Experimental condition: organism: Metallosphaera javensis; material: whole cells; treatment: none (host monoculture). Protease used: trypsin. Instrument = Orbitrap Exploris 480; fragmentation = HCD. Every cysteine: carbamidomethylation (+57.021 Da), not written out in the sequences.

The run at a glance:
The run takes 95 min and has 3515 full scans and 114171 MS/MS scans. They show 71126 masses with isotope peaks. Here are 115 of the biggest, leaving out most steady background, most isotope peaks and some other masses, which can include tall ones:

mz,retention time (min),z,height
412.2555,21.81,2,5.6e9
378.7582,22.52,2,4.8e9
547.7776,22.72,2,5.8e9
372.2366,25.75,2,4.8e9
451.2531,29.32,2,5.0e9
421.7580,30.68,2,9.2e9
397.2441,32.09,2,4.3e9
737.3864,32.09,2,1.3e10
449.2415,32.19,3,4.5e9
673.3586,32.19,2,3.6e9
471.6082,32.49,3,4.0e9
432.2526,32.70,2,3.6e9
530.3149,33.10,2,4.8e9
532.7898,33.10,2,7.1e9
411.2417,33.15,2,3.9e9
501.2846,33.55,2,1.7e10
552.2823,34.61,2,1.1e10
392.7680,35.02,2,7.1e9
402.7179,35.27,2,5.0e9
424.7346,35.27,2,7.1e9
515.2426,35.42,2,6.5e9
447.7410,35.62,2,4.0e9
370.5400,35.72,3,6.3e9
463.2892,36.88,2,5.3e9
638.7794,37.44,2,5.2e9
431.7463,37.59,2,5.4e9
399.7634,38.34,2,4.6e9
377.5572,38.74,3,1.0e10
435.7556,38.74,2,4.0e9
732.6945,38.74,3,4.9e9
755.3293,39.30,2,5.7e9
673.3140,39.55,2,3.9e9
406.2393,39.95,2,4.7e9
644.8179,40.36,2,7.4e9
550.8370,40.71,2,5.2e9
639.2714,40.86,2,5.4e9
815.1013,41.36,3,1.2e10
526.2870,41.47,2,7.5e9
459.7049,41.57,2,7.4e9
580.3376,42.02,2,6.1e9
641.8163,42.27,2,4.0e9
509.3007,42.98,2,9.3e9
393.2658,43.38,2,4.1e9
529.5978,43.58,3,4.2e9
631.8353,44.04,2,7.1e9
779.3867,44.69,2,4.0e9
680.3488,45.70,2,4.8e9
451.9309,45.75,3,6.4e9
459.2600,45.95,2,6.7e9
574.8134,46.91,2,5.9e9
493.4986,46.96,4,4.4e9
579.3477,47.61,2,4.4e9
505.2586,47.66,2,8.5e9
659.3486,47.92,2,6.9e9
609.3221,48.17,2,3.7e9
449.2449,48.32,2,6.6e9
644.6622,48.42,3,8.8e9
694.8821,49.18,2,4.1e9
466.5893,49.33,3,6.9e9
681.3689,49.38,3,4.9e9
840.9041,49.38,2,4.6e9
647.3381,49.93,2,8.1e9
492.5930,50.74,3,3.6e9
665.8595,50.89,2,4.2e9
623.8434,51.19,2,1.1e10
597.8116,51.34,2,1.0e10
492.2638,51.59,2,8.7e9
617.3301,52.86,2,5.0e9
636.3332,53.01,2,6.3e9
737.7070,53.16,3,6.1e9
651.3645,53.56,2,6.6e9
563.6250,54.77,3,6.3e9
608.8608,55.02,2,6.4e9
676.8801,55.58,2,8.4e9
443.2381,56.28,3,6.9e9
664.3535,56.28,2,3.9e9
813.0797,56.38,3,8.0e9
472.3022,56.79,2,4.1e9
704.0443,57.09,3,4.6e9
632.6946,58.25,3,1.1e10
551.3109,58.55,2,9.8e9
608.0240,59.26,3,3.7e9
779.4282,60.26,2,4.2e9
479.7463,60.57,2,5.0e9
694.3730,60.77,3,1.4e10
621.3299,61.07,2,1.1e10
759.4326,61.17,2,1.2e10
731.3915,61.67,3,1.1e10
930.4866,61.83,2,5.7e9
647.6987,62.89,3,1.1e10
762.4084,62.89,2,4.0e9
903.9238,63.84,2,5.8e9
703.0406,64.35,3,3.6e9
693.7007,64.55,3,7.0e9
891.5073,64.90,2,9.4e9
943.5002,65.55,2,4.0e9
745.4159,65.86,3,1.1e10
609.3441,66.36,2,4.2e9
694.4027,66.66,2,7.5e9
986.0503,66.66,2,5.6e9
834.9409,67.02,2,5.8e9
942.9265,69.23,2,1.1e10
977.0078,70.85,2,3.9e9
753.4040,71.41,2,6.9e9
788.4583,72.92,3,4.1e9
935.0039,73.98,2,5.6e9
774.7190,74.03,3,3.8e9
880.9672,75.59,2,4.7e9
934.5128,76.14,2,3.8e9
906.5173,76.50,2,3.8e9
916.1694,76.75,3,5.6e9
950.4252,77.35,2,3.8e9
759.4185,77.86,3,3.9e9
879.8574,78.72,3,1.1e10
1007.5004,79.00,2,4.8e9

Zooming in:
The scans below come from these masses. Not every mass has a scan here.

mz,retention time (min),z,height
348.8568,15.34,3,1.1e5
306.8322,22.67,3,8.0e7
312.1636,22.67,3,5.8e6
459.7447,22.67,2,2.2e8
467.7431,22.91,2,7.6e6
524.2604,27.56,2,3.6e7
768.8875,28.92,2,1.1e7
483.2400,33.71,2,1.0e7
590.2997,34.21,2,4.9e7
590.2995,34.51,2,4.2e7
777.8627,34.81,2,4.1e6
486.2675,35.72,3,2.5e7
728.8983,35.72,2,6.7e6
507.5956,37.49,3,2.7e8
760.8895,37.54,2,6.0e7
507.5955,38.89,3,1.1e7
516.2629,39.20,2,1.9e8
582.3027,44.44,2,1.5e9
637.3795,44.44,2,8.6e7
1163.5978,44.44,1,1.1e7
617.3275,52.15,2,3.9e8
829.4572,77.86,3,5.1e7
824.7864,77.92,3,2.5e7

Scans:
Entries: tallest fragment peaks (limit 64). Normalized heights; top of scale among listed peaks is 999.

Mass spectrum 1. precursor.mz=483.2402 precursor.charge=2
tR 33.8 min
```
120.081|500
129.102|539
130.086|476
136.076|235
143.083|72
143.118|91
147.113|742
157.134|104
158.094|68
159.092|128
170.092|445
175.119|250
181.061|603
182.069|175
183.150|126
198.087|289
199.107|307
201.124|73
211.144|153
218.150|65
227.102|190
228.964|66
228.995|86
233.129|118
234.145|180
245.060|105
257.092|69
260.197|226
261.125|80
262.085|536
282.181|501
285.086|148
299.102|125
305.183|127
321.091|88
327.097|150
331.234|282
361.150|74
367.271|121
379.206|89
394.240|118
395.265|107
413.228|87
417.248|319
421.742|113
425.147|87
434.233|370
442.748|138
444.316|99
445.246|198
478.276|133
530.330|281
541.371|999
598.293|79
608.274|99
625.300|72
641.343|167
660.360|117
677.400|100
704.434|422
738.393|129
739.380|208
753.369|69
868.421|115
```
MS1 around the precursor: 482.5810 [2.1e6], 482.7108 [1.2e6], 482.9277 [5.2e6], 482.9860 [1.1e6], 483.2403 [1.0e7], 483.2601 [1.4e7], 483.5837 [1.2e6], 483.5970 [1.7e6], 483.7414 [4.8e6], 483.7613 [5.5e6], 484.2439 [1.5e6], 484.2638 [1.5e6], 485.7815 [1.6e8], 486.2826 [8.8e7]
Annotation: 120.081 immonium F, 129.102 y1-H2O, 130.086 y1-NH3, 147.113 y1, 159.092 immonium W, 199.107 a2, 227.102 b2, 234.145 y2, 305.183 y3, 739.380 y6, 868.421 y7
Peptide: PETFWASK
Conf.: 0.98

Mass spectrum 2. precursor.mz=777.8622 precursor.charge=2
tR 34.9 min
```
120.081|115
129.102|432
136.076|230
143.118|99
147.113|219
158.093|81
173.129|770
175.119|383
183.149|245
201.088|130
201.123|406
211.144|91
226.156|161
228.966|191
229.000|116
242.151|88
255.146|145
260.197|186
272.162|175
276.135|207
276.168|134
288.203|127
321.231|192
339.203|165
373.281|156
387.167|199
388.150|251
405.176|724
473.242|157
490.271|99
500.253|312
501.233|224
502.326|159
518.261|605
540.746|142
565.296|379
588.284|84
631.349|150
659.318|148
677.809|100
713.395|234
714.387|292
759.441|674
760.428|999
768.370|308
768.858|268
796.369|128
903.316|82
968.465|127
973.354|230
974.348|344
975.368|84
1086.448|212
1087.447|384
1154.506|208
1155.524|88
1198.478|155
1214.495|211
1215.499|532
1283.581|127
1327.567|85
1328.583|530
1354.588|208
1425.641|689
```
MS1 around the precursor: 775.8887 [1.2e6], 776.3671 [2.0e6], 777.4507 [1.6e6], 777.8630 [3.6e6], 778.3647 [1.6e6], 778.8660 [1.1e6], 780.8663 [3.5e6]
Annotation: 120.081 immonium F, 173.129 a2, 201.123 b2, 272.162 b3, 588.284 y5, 659.318 y6, 677.809 y13(2+), 768.858 prec-H2O(2+), 796.369 y7, 968.465 y9, 1154.506 y11, 1283.581 y12, 1354.588 y13
Peptide: SIAEGETAHAFGHLD
Conf.: 0.65

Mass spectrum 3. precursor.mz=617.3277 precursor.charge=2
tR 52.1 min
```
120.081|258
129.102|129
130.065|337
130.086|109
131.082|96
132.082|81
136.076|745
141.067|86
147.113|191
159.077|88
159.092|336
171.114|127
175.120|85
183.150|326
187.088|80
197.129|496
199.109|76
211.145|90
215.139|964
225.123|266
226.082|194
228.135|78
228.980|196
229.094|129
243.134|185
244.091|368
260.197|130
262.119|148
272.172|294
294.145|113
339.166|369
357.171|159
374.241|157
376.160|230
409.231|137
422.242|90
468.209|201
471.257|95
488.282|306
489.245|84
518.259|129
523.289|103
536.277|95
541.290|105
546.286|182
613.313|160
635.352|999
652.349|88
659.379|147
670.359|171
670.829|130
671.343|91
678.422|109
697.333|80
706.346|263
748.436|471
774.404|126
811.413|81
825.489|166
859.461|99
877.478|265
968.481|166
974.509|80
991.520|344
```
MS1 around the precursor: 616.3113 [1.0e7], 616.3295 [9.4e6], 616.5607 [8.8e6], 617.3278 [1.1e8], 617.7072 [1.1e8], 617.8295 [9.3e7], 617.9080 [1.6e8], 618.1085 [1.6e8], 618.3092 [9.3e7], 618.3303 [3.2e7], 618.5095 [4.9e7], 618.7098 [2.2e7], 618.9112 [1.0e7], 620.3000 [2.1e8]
Annotation: 120.081 immonium F, 129.102 y1-H2O, 130.086 y1-NH3, 147.113 y1, 215.139 a2, 225.123 b2-H2O, 226.082 internal NE-H2O, 228.135 internal LN, 229.094 internal NN, 243.134 b2, 244.091 internal NE, 260.197 y2, 262.119 internal FN, 339.166 b3-H2O, 374.241 y3, 376.160 internal FNN, 468.209 b4-H2O, 471.257 y4-NH3, 488.282 y4, 489.245 internal IFNN, 635.352 y5, 748.436 y6, 859.461 y7-H2O, 877.478 y7, 991.520 y8
Peptide: ELNEIFNNIK
Conf.: 0.99

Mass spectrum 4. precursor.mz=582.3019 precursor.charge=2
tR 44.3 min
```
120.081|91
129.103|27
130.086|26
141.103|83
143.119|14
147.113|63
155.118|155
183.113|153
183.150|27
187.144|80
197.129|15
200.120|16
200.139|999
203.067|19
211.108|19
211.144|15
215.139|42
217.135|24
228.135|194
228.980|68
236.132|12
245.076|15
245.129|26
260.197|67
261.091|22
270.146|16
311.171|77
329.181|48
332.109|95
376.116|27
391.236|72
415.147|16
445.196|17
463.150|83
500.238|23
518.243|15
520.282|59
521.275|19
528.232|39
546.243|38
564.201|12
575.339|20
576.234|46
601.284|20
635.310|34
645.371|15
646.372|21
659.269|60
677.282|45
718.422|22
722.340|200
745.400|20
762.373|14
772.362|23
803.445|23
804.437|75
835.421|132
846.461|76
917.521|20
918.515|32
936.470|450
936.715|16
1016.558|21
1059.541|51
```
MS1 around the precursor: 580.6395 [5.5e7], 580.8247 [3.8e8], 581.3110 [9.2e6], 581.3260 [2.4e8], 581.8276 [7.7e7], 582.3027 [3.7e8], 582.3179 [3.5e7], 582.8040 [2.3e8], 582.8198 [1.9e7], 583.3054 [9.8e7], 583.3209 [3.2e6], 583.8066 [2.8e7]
Annotation: 129.103 y1-H2O, 130.086 y1-NH3, 147.113 y1, 187.144 internal IT-CO, 197.129 internal IT-H2O, 200.139 a2, 203.067 internal SD, 211.108 b2-NH3, 215.139 internal IT, 228.135 b2, 245.076 internal DE, 260.197 y2, 261.091 internal EM, 311.171 b3-H2O, 329.181 b3, 332.109 internal SDE, 376.116 internal DEM, 391.236 y3, 445.196 internal ISDE, 463.150 internal SDEM, 520.282 y4, 635.310 y5, 722.340 y6, 835.421 y7, 936.470 y8
Peptide: NITISDEMIK
Conf.: 0.99

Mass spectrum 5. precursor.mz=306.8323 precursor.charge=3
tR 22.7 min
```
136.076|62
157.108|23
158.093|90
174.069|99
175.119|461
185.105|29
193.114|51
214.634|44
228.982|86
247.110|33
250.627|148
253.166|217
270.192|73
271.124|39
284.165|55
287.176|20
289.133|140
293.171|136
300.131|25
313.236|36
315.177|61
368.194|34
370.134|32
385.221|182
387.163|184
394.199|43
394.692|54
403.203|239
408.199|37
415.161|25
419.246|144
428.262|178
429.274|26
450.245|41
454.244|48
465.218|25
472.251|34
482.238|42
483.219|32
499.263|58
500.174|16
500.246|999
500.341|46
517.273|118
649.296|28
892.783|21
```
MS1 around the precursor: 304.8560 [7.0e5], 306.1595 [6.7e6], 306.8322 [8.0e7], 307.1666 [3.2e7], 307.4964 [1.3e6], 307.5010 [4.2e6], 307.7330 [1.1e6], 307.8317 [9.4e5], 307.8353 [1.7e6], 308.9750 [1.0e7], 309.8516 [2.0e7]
Annotation: 157.108 y1-H2O, 158.093 y1-NH3, 175.119 y1, 193.114 b3(2+), 250.627 b4(2+), 253.166 b2-NH3, 270.192 b2, 289.133 y2-NH3, 368.194 b3-NH3, 385.221 b3, 387.163 internal RDD, 394.199 y6-H2O(2+), 394.692 y6-NH3(2+), 403.203 y6(2+), 419.246 y3, 472.251 a4, 482.238 b4-H2O, 483.219 b4-NH3, 500.246 b4, 649.296 y5
Peptide: LRDDIMR
Conf.: 0.99

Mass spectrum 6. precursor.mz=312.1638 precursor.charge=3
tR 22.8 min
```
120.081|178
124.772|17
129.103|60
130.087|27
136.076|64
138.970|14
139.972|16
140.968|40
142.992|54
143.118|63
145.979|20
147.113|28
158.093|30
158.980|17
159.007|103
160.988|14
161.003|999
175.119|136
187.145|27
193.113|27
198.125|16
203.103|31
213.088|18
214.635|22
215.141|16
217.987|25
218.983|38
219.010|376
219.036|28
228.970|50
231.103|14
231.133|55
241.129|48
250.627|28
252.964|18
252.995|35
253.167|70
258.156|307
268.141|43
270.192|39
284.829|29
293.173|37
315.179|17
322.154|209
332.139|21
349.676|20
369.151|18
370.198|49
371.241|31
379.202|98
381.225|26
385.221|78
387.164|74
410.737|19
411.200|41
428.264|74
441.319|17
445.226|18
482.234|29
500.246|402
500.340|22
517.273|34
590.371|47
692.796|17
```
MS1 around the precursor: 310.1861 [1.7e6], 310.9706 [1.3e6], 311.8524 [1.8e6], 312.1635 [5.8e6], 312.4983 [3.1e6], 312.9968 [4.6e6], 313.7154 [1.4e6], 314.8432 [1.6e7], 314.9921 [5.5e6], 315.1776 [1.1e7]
Relative to scan 5, the neutral mass is about 15.99 Da heavier. The peaks in common include scan 5's b2, b3, b3(2+), b4, b4(2+) and y1. Shifted by that mass, divided by the ion's charge: that scan's y6(2+) to 411.200.
Annotation: 158.093 y1-NH3, 175.119 y1, 193.113 b3(2+), 250.627 b4(2+), 253.167 b2-NH3, 258.156 y2-CH4SO, 270.192 b2, 322.154 y2, 371.241 y3-CH4SO, 379.202 y6-CH4SO(2+), 385.221 b3, 387.164 internal RDD, 411.200 y6(2+), 482.234 b4-H2O, 500.246 b4
Peptide: LRDDIM(ox)R
Conf.: 0.99

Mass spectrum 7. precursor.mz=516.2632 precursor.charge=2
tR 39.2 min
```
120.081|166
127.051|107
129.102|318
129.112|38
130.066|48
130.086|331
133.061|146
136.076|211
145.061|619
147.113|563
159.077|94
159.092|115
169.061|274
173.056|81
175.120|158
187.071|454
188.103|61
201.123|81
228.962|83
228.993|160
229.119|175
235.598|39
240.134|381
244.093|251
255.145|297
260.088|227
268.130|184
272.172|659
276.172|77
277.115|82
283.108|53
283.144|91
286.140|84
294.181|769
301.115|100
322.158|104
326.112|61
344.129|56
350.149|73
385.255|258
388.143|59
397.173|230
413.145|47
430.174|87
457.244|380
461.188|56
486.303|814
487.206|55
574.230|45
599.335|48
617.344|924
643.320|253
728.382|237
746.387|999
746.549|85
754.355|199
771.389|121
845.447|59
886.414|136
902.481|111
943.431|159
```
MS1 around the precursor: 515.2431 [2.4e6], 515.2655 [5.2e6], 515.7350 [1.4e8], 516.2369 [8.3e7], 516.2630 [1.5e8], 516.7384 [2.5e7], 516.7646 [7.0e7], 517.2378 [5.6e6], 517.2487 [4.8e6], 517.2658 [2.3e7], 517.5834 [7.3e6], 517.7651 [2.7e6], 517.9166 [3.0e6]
Annotation: 129.112 immonium R, 159.077 a2, 169.061 b2-H2O, 175.120 y1, 187.071 b2, 201.123 internal VE-CO, 229.119 internal VE, 255.145 y2-NH3, 268.130 b3-H2O, 272.172 y2, 286.140 b3, 385.255 y3, 397.173 b4-H2O, 486.303 y4, 599.335 y5-H2O, 617.344 y5, 728.382 y6-H2O, 746.387 y6, 845.447 y7, 902.481 y8
Peptide: EGVEMTLPR
Conf.: 0.99

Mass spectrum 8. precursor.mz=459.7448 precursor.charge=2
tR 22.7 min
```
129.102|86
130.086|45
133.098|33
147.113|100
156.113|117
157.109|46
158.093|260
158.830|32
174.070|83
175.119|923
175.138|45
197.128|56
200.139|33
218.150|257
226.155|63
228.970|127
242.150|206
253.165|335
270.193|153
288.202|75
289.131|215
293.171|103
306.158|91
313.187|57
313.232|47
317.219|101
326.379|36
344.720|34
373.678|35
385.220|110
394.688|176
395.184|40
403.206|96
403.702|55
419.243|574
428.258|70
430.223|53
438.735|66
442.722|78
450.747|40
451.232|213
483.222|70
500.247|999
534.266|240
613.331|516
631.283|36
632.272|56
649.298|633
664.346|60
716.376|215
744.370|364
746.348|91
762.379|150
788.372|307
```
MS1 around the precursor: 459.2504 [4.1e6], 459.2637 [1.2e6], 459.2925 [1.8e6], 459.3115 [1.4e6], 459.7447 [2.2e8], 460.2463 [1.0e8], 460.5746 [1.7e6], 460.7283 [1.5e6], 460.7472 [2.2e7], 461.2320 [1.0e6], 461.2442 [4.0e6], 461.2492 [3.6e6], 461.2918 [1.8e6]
Same neutral mass as scan 5, at another charge and at about the same time. Shared peaks include that scan's b2, b3, b4, y1, y3, y5 and y6(2+).
Annotation: 157.109 y1-H2O, 158.093 y1-NH3, 175.119 y1, 253.165 b2-NH3, 270.193 b2, 289.131 y2-NH3, 306.158 y2, 385.220 b3, 394.688 y6-NH3(2+), 403.206 y6(2+), 419.243 y3, 451.232 prec-NH3(2+), 483.222 b4-NH3, 500.247 b4, 534.266 y4, 613.331 b5, 631.283 y5-H2O, 632.272 y5-NH3, 649.298 y5, 716.376 a6, 744.370 b6, 788.372 y6-NH3
Peptide: LRDDIMR
Conf.: 0.99

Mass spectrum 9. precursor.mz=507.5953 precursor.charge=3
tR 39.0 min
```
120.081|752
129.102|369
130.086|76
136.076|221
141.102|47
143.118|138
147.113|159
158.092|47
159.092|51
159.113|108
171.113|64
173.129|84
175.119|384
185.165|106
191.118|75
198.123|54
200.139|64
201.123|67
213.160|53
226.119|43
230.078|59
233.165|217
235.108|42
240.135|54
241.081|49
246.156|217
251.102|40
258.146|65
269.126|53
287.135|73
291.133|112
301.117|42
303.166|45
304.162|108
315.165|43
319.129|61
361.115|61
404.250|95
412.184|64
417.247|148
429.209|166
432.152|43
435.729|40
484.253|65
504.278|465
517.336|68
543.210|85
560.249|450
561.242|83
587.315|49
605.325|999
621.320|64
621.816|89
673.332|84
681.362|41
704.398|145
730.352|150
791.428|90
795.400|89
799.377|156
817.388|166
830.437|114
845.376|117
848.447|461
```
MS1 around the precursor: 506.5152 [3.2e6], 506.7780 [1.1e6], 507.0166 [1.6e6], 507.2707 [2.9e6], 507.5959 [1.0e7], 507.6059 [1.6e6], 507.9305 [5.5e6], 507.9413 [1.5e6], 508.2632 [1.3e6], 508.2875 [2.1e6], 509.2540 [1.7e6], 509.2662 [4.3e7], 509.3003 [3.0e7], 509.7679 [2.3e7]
Annotation: 143.118 internal IG-CO, 158.092 y1-NH3, 171.113 internal IG, 173.129 internal VT-CO, 175.119 y1, 200.139 b2, 201.123 internal VT, 230.078 internal DN, 240.135 internal IGS-H2O, 258.146 internal IGS, 287.135 y2-NH3, 301.117 internal ADN, 303.166 y5(2+), 304.162 y2, 315.165 b3, 361.115 internal DNM, 412.184 b4-NH3, 417.247 y3, 429.209 b4, 432.152 internal ADNM, 504.278 y4, 560.249 b5, 587.315 y5-H2O, 605.325 y5, 673.332 b6, 704.398 y6, 730.352 b7, 791.428 y7, 799.377 b8-H2O, 817.388 b8, 830.437 y8-H2O, 848.447 y8
Peptide: KADNMIGSVTSIER
Conf.: 0.99

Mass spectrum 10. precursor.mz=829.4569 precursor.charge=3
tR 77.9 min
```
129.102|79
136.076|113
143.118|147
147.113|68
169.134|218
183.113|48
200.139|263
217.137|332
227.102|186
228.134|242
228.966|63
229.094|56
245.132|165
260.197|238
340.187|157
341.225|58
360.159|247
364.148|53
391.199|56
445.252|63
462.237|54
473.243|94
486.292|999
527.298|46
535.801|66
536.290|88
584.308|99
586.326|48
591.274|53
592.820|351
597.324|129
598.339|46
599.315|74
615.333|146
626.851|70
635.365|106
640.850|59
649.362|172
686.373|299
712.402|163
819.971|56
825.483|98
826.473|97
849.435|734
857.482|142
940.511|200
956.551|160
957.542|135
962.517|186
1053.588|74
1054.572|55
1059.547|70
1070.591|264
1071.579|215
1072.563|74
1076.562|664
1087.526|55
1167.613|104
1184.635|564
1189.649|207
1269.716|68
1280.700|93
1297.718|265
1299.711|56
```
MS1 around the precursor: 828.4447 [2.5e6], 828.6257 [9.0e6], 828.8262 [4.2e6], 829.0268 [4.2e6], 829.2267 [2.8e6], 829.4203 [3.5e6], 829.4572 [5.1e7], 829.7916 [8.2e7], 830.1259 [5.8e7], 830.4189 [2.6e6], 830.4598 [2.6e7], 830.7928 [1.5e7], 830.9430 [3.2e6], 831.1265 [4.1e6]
Annotation: 129.102 y1-H2O, 136.076 immonium Y, 147.113 y1, 200.139 internal NL-CO, 217.137 a2, 227.102 internal EP, 228.134 internal NL, 229.094 internal NN, 245.132 b2, 260.197 y2, 340.187 internal PEL, 360.159 b3, 364.148 internal YAE, 391.199 internal NIY, 462.237 internal NIYA, 473.243 b4, 486.292 y4, 535.801 b9(2+), 584.308 b10-NH3(2+), 586.326 b5, 592.820 b10(2+), 597.324 y5-H2O, 615.333 y5, 640.850 b11-NH3(2+), 649.362 b11(2+), 686.373 y6, 849.435 y7, 857.482 b7, 956.551 b8, 962.517 y8, 1070.591 b9, 1076.562 y9, 1167.613 b10-NH3, 1184.635 b10, 1189.649 y10, 1269.716 a11, 1280.700 b11-NH3, 1297.718 b11
Peptide: LMDIIK(me)EVNNLINIYAEPELK
Conf.: 0.65
Other contenders: LMDIIKE(me)VNNLINIYAEPELK (confidence 0.20)
The doubt is over which residue is modified.

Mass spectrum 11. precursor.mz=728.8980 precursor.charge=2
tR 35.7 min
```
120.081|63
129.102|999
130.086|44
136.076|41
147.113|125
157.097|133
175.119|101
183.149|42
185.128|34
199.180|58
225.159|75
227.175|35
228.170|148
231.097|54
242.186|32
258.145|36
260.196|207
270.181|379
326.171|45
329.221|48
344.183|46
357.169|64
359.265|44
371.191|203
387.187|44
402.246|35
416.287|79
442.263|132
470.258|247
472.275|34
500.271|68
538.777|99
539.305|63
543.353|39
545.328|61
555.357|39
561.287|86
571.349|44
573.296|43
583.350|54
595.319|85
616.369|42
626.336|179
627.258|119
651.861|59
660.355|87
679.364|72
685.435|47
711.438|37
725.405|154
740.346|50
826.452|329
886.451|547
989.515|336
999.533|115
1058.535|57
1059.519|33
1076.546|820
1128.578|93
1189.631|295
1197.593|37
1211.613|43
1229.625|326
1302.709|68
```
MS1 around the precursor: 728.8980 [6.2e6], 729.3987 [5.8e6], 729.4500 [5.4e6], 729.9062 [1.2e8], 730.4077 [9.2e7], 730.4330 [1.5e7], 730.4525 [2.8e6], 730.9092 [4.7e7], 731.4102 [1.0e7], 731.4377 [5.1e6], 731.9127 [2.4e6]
Annotation: 129.102 y1-H2O, 130.086 y1-NH3, 147.113 y1, 228.170 b2, 242.186 y2-H2O, 260.196 y2, 326.171 internal PEV, 329.221 b3, 344.183 internal TEL, 472.275 internal KTEL, 500.271 y9(2+), 543.353 a5, 561.287 y5, 571.349 b5, 627.258 internal PEVGED, 660.355 y6, 679.364 y12(2+), 886.451 y8, 999.533 y9, 1128.578 y10, 1197.593 b11, 1211.613 y11-H2O, 1229.625 y11
Peptide: VKTELPEVGEDIK
Conf.: 0.99

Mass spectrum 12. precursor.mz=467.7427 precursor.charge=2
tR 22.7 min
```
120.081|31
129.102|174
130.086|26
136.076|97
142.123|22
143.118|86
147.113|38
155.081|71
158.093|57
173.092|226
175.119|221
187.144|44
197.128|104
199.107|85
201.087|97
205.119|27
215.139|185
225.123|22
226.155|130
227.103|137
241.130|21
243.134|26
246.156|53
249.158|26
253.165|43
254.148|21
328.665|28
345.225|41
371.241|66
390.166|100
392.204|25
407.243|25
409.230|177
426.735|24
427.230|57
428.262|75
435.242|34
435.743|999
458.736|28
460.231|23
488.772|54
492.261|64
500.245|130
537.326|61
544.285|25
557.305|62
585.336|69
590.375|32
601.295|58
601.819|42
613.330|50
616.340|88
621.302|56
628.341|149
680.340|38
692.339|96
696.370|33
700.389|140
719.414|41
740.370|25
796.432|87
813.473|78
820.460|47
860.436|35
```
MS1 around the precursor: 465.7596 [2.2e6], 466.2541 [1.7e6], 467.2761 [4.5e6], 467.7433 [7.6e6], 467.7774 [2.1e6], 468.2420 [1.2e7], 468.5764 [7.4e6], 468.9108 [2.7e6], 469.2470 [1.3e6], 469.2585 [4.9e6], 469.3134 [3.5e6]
Relative to scan 5, the neutral mass is about 16.00 Da heavier. The peaks in common include scan 5's b4 and y1. Moved by the same mass: scan 5's y3 to 435.242.
Annotation: 158.093 y1-NH3, 175.119 y1, 253.165 b2-NH3, 371.241 y3-CH4SO, 435.242 y3, 435.743 prec-CH4SO(2+), 458.736 prec-H2O(2+), 500.245 b4, 585.336 a5, 601.295 y5-CH4SO, 613.330 b5, 696.370 b6-CH4SO
Peptide: LRDDIM(ox)R
Conf.: 0.90
Probable co-eluting peptide: AEPEYLYKPHR/3 at m/z 468.24, with 201.087 b2, 409.230 y3, 537.326 y4, 700.389 y5, 813.473 y6

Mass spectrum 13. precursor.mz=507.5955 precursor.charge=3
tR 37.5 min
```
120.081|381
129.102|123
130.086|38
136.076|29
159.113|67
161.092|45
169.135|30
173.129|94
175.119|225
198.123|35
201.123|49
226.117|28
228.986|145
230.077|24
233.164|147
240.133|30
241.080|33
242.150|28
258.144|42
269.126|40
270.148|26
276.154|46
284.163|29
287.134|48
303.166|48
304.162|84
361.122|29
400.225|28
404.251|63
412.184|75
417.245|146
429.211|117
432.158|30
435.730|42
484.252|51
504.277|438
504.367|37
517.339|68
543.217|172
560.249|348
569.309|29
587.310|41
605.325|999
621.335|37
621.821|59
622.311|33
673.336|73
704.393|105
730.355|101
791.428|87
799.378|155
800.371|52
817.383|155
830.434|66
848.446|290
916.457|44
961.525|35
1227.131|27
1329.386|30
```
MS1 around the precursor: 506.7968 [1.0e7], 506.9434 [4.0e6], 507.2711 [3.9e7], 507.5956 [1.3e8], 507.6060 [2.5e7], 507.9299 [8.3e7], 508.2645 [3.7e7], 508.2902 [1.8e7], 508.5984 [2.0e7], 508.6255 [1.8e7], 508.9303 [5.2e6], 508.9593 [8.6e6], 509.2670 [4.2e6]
The same precursor as scan 9, but 2 min earlier. Shared peaks include scan 9's y2, y3, y4, y5, y5(2+), y6, y7 and y8.
Annotation: 173.129 internal VT-CO, 175.119 y1, 201.123 internal VT, 230.077 internal DN, 240.133 internal IGS-H2O, 258.144 internal IGS, 287.134 y2-NH3, 303.166 y5(2+), 304.162 y2, 412.184 b4-NH3, 417.245 y3, 429.211 b4, 504.277 y4, 543.217 b5-NH3, 560.249 b5, 587.310 y5-H2O, 605.325 y5, 673.336 b6, 704.393 y6, 730.355 b7, 791.428 y7, 799.378 b8-H2O, 817.383 b8, 830.434 y8-H2O, 848.446 y8, 916.457 b9, 961.525 y9
Peptide: KADNMIGSVTSIER
Conf.: 0.99

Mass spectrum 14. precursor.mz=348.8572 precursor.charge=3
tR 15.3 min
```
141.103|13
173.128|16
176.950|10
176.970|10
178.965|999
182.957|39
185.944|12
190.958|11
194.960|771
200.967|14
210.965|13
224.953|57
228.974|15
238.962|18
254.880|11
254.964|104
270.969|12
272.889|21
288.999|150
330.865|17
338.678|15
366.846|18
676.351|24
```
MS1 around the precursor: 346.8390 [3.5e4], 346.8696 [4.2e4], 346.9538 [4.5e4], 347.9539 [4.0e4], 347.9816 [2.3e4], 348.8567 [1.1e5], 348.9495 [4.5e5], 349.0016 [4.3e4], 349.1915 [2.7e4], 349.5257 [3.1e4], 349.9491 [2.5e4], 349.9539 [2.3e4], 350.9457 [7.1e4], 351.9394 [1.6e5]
Annotation: no assignments
Peptide: no peptide assigned

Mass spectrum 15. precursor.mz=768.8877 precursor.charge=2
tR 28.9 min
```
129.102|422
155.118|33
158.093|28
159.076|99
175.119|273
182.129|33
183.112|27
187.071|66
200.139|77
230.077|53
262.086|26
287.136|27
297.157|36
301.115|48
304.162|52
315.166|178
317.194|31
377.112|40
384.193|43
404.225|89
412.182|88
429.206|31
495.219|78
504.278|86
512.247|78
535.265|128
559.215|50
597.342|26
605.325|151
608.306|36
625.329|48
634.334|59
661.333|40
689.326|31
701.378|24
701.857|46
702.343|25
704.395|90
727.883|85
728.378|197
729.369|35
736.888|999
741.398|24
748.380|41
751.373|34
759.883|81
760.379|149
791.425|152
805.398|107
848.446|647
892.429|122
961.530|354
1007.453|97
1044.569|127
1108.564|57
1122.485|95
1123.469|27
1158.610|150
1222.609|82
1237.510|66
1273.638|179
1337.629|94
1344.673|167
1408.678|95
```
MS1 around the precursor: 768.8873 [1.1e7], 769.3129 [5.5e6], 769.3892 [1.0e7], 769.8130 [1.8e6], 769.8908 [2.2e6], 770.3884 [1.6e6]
Against scan 13, the neutral mass is about 16.00 Da heavier. Recurring here: scan 13's y1, y2, y4, y5, y6, y7, y8 and y9. Shifted by that mass: that scan's b6 to 689.326.
Annotation: 158.093 y1-NH3, 175.119 y1, 182.129 b2-H2O, 183.112 b2-NH3, 200.139 b2, 230.077 internal DN, 262.086 internal NM(ox), 287.136 y2-NH3, 297.157 b3-H2O, 304.162 y2, 315.166 b3, 377.112 internal DNM(ox), 412.182 b4-NH3, 429.206 b4, 504.278 y4, 512.247 b5-CH4SO, 559.215 b5-NH3, 605.325 y5, 608.306 b12-H2O(2+), 625.329 b6-CH4SO, 661.333 a6, 689.326 b6, 704.395 y6, 736.888 prec-CH4SO(2+), 759.883 prec-H2O(2+), 760.379 prec-NH3(2+), 791.425 y7, 848.446 y8, 961.530 y9, 1044.569 y10-CH4SO, 1108.564 y10, 1158.610 y11-CH4SO, 1222.609 y11, 1273.638 y12-CH4SO, 1337.629 y12, 1344.673 y13-CH4SO, 1408.678 y13
Peptide: KADNM(ox)IGSVTSIER
Conf.: 0.99
Probable co-eluting peptide: DANDDDSGNVMSAAR/2 at m/z 769.31, with 187.071 b2, 301.115 b3, 317.194 y3, 404.225 y4, 535.265 y5, 634.334 y6, 748.380 y7, 805.398 y8, 892.429 y9, 1007.453 y10, 1122.485 y11, 1237.510 y12

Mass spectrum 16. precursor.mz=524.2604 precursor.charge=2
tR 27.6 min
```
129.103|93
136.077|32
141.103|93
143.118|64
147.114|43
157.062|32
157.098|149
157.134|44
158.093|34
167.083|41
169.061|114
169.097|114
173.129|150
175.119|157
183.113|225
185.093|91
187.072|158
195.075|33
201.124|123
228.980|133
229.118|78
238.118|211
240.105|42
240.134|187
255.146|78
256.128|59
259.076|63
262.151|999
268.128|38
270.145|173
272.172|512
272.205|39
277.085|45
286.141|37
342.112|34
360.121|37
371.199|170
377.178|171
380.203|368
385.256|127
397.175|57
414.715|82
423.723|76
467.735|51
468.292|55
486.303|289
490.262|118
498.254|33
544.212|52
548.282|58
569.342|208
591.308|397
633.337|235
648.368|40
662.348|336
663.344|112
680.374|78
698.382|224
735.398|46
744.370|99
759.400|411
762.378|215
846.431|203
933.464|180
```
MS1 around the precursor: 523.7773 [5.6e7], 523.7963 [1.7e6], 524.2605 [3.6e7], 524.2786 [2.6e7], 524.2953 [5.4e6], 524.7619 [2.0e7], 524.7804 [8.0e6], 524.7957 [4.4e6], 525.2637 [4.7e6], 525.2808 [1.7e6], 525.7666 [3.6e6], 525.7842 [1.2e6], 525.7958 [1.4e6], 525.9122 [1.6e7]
Compared with scan 7, this peptide measures about 15.99 Da heavier. Recurring here: that scan's b2, b3, y1, y2, y3 and y4. Shifted by that mass: scan 7's y5 to 633.337, y6 to 762.378.
Annotation: 158.093 y1-NH3, 169.061 b2-H2O, 175.119 y1, 187.072 b2, 255.146 y2-NH3, 268.128 b3-H2O, 272.172 y2, 286.141 b3, 385.256 y3, 397.175 b4-H2O, 468.292 y4-H2O, 486.303 y4, 544.212 b5-H2O, 569.342 y5-CH4SO, 633.337 y5, 698.382 y6-CH4SO, 744.370 y6-H2O, 762.378 y6
Peptide: EGVEM(ox)TLPR
Conf.: 0.99

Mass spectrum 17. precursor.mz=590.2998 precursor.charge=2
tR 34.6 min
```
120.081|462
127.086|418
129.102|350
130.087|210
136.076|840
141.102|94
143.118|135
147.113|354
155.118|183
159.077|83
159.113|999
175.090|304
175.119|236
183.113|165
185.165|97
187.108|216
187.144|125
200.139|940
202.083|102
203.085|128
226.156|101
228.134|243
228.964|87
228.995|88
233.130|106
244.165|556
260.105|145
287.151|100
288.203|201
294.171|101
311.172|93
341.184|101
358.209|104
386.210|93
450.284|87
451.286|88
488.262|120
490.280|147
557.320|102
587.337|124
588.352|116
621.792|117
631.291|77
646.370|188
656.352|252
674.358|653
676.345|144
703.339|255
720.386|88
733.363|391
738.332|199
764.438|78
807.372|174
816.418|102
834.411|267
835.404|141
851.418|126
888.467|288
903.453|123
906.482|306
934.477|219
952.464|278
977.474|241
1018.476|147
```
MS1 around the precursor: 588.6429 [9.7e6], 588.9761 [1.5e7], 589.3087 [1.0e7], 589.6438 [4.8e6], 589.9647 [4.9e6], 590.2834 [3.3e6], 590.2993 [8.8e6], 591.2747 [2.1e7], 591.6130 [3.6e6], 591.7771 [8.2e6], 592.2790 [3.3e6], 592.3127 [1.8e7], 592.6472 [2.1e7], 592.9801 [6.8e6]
Relative to scan 4, the neutral mass is about 16.00 Da heavier. Recurring here: scan 4's b2 and y1. Shifted by that mass: that scan's y6 to 738.332, y7 to 851.418, y8 to 952.464.
Annotation: 129.102 y1-H2O, 130.087 y1-NH3, 147.113 y1, 200.139 a2, 228.134 b2, 311.172 b3-H2O, 738.332 y6, 851.418 y7, 888.467 y8-CH4SO, 952.464 y8
Peptide: NITISDEM(ox)IK
Conf.: 0.90

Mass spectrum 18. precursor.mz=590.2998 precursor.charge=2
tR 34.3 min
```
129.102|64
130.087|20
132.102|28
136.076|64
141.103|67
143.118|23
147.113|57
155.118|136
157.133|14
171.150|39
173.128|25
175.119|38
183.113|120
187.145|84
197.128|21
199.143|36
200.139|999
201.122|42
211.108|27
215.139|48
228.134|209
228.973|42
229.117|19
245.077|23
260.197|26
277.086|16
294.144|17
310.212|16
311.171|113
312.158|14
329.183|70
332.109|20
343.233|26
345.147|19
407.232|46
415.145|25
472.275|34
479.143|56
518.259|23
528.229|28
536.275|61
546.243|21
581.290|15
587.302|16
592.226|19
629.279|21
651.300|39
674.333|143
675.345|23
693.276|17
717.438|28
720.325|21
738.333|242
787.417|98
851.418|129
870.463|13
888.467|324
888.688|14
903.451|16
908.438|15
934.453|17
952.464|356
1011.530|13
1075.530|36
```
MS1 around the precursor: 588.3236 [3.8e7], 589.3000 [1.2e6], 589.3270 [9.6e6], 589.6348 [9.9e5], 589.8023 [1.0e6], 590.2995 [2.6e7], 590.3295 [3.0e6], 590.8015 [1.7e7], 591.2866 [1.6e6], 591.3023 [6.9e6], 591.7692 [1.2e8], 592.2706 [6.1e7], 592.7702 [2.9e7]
The same precursor as scan 17 and at about the same time. Shared peaks include that scan's b2, y1, y6, y7 and y8.
Annotation: 129.102 y1-H2O, 130.087 y1-NH3, 147.113 y1, 173.128 internal IS-CO, 183.113 internal IS-H2O, 187.145 internal IT-CO, 197.128 internal IT-H2O, 200.139 a2, 201.122 internal IS, 211.108 b2-NH3, 215.139 internal IT, 228.134 b2, 245.077 internal DE, 260.197 y2, 277.086 internal EM(ox), 311.171 b3-H2O, 312.158 b3-NH3, 329.183 b3, 332.109 internal SDE, 343.233 y3-CH4SO, 407.232 y3, 472.275 y4-CH4SO, 479.143 internal SDEM(ox), 518.259 y4-H2O, 536.275 y4, 581.290 prec-H2O(2+), 587.302 y5-CH4SO, 651.300 y5, 674.333 y6-CH4SO, 720.325 y6-H2O, 738.333 y6, 787.417 y7-CH4SO, 851.418 y7, 888.467 y8-CH4SO, 934.453 y8-H2O, 952.464 y8
Peptide: NITISDEM(ox)IK
Conf.: 0.99

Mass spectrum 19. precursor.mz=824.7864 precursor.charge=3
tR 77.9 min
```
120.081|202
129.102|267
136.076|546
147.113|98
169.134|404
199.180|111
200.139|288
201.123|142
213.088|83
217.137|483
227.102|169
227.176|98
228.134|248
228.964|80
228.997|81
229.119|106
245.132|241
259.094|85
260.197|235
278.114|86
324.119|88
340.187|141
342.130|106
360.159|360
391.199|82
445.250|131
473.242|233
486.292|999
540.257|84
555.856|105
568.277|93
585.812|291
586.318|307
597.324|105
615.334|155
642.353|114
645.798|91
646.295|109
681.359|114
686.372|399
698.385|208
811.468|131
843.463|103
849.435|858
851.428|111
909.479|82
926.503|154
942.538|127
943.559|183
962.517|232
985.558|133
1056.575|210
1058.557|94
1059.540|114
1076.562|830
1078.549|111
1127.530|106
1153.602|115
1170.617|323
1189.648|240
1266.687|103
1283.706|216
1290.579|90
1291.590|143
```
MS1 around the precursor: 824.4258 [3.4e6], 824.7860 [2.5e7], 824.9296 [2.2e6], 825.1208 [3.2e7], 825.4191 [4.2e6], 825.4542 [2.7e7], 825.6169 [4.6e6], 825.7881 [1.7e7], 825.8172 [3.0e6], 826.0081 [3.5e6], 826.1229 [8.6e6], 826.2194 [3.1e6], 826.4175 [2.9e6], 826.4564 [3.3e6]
Annotation: 129.102 y1-H2O, 136.076 immonium Y, 147.113 y1, 199.180 internal II-CO, 200.139 internal NL-CO, 201.123 internal DI-CO, 217.137 a2, 227.102 internal EP, 227.176 internal II, 228.134 internal NL, 229.119 internal DI, 245.132 b2, 260.197 y2, 340.187 internal PEL, 360.159 b3, 391.199 internal NIY, 445.250 a4, 473.242 b4, 486.292 y4, 585.812 b10(2+), 586.318 b10(2+) isotope, 597.324 y5-H2O, 615.334 y5, 642.353 b11(2+), 686.372 y6, 843.463 b7, 849.435 y7, 942.538 b8, 962.517 y8, 1056.575 b9, 1058.557 y9-H2O, 1059.540 y9-NH3, 1076.562 y9, 1170.617 b10, 1189.648 y10, 1283.706 b11
Peptide: LMDIIKEVNNLINIYAEPELK
Conf.: 0.99

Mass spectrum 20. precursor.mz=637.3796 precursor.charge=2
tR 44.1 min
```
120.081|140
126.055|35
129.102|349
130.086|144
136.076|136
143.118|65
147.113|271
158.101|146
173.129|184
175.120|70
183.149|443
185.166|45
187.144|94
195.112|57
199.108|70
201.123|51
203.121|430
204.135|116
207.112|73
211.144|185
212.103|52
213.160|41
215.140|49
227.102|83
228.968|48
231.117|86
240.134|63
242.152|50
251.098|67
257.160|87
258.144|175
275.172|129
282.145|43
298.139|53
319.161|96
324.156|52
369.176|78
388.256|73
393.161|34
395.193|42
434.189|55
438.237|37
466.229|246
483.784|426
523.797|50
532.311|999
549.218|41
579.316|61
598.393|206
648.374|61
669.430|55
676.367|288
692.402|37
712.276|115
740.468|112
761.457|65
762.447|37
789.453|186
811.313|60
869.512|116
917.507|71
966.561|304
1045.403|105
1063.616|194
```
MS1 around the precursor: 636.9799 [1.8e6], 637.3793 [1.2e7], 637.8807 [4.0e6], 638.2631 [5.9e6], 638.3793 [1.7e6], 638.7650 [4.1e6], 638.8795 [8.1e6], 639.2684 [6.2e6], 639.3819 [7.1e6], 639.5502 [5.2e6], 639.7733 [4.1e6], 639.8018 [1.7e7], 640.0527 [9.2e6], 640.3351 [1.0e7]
Annotation: 129.102 y1-H2O, 130.086 y1-NH3, 147.113 y1, 183.149 a2, 195.112 internal PP, 199.108 internal PE-CO, 211.144 b2, 227.102 internal PE, 240.134 internal AAP, 242.152 internal LQ, 257.160 y2-H2O, 258.144 y2-NH3, 275.172 y2, 298.139 internal PEA, 324.156 internal PPE, 369.176 internal PEAA, 388.256 y3, 395.193 internal PPEA, 466.229 internal PPEAA, 483.784 y9(2+), 523.797 y10-NH3(2+), 532.311 y10(2+), 579.316 internal PEAAPI, 598.393 y5, 648.374 a7, 669.430 y6, 676.367 b7, 740.468 y7, 869.512 y8, 966.561 y9, 1063.616 y10
Peptide: PIPPEAAPILQK
Conf.: 0.99

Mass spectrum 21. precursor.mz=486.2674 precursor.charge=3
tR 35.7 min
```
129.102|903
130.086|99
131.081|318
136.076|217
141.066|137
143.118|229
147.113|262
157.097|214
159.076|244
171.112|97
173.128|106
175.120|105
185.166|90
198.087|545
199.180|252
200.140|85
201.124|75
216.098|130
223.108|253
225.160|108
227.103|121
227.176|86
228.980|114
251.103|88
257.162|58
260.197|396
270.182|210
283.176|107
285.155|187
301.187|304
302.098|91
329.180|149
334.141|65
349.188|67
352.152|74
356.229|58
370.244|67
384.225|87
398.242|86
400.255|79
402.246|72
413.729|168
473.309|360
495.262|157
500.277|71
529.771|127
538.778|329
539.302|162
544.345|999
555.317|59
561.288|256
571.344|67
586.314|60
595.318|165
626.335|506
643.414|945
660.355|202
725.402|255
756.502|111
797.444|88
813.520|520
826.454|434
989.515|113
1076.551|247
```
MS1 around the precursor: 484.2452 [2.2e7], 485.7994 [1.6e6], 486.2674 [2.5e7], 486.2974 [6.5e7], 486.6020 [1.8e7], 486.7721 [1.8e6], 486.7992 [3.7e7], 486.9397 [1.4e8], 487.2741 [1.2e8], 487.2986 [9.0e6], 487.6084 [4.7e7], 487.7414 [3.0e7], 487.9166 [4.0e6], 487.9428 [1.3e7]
The same neutral mass as scan 11, at another charge and at about the same time. The peaks in common include that scan's b5, y1, y2, y5, y6 and y9(2+).
Annotation: 129.102 y1-H2O, 130.086 y1-NH3, 147.113 y1, 260.197 y2, 500.277 y9(2+), 561.288 y5, 571.344 b5, 660.355 y6, 797.444 b7
Peptide: VKTELPEVGEDIK
Conf.: 0.90
Probable co-eluting peptide: GTGLVAGGVLK/2 at m/z 486.30, with 159.076 b2, 216.098 b3, 329.180 b4, 473.309 y5, 544.345 y6, 643.414 y7, 756.502 y8, 813.520 y9

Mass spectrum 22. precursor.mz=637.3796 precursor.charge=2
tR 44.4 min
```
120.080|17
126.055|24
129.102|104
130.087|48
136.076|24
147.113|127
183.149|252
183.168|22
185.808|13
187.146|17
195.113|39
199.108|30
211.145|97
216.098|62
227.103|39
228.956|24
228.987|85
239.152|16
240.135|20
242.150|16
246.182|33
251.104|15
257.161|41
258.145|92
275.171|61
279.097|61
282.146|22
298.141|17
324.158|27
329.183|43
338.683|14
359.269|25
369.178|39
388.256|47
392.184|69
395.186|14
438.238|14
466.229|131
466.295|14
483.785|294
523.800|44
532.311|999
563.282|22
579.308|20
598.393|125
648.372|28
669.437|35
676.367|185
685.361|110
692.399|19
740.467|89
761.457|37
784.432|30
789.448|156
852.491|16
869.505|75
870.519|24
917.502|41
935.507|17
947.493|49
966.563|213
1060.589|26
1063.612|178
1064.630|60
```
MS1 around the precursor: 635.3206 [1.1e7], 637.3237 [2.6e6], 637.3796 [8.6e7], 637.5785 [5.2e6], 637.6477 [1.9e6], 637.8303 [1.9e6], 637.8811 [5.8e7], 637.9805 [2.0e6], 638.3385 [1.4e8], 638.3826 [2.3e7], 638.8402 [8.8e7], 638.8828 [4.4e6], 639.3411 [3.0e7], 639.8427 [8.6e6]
The same precursor as scan 20 and at about the same time. Recurring here: that scan's y5, y6, y7, y8, y9, y9(2+), y10 and y10(2+).
Annotation: 129.102 y1-H2O, 130.087 y1-NH3, 147.113 y1, 183.149 a2, 195.113 internal PP, 199.108 internal PE-CO, 211.145 b2, 227.103 internal PE, 240.135 internal AAP, 242.150 internal LQ, 257.161 y2-H2O, 258.145 y2-NH3, 275.171 y2, 298.141 internal PEA, 324.158 internal PPE, 369.178 internal PEAA, 388.256 y3, 466.229 internal PPEAA, 483.785 y9(2+), 523.800 y10-NH3(2+), 532.311 y10(2+), 563.282 internal PPEAAP, 598.393 y5, 648.372 a7, 669.437 y6, 676.367 b7, 740.467 y7, 852.491 y8-NH3, 869.505 y8, 966.563 y9, 1063.612 y10
Peptide: PIPPEAAPILQK
Conf.: 0.99

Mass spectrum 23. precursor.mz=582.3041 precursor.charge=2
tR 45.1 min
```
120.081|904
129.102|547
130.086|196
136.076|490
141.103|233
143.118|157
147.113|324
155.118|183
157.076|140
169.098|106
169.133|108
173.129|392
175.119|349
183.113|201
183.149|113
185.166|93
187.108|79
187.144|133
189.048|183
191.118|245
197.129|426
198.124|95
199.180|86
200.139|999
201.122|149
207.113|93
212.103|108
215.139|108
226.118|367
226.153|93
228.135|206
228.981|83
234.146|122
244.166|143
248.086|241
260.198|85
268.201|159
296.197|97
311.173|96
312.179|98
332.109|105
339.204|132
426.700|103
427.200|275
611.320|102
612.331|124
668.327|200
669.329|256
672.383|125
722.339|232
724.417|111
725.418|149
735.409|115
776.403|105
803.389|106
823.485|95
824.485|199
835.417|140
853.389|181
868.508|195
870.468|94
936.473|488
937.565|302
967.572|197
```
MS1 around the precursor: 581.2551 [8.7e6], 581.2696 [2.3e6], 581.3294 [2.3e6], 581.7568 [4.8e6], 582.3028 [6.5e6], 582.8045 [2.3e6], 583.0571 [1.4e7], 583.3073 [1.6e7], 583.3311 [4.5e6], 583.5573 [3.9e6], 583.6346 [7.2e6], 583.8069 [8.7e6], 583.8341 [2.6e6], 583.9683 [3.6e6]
The same precursor as scan 4. Shared peaks include scan 4's b2, y1, y2, y6, y7 and y8.
Annotation: 129.102 y1-H2O, 130.086 y1-NH3, 147.113 y1, 200.139 a2, 228.135 b2, 260.198 y2, 311.173 b3-H2O, 332.109 internal SDE, 722.339 y6, 835.417 y7, 936.473 y8
Peptide: NITISDEMIK
Conf.: 0.99

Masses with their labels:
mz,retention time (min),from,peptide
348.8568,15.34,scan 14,unknown
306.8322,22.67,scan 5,LRDDIMR
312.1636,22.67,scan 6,LRDDIM(ox)R
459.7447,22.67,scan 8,LRDDIMR
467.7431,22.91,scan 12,LRDDIM(ox)R
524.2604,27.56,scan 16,EGVEM(ox)TLPR
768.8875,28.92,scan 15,KADNM(ox)IGSVTSIER
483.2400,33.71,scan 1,PETFWASK
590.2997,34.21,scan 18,NITISDEM(ox)IK
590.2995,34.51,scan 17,NITISDEM(ox)IK
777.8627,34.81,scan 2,SIAEGETAHAFGHLD (uncertain)
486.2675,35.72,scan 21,VKTELPEVGEDIK
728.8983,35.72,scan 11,VKTELPEVGEDIK
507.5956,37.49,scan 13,KADNMIGSVTSIER
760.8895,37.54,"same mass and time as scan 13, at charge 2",KADNMIGSVTSIER
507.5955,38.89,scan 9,KADNMIGSVTSIER
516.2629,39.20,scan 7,EGVEMTLPR
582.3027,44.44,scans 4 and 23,NITISDEMIK
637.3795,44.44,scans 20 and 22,PIPPEAAPILQK
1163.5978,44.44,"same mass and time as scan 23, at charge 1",NITISDEMIK
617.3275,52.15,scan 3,ELNEIFNNIK
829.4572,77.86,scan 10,LMDIIK(me)EVNNLINIYAEPELK (site uncertain)
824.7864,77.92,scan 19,LMDIIKEVNNLINIYAEPELK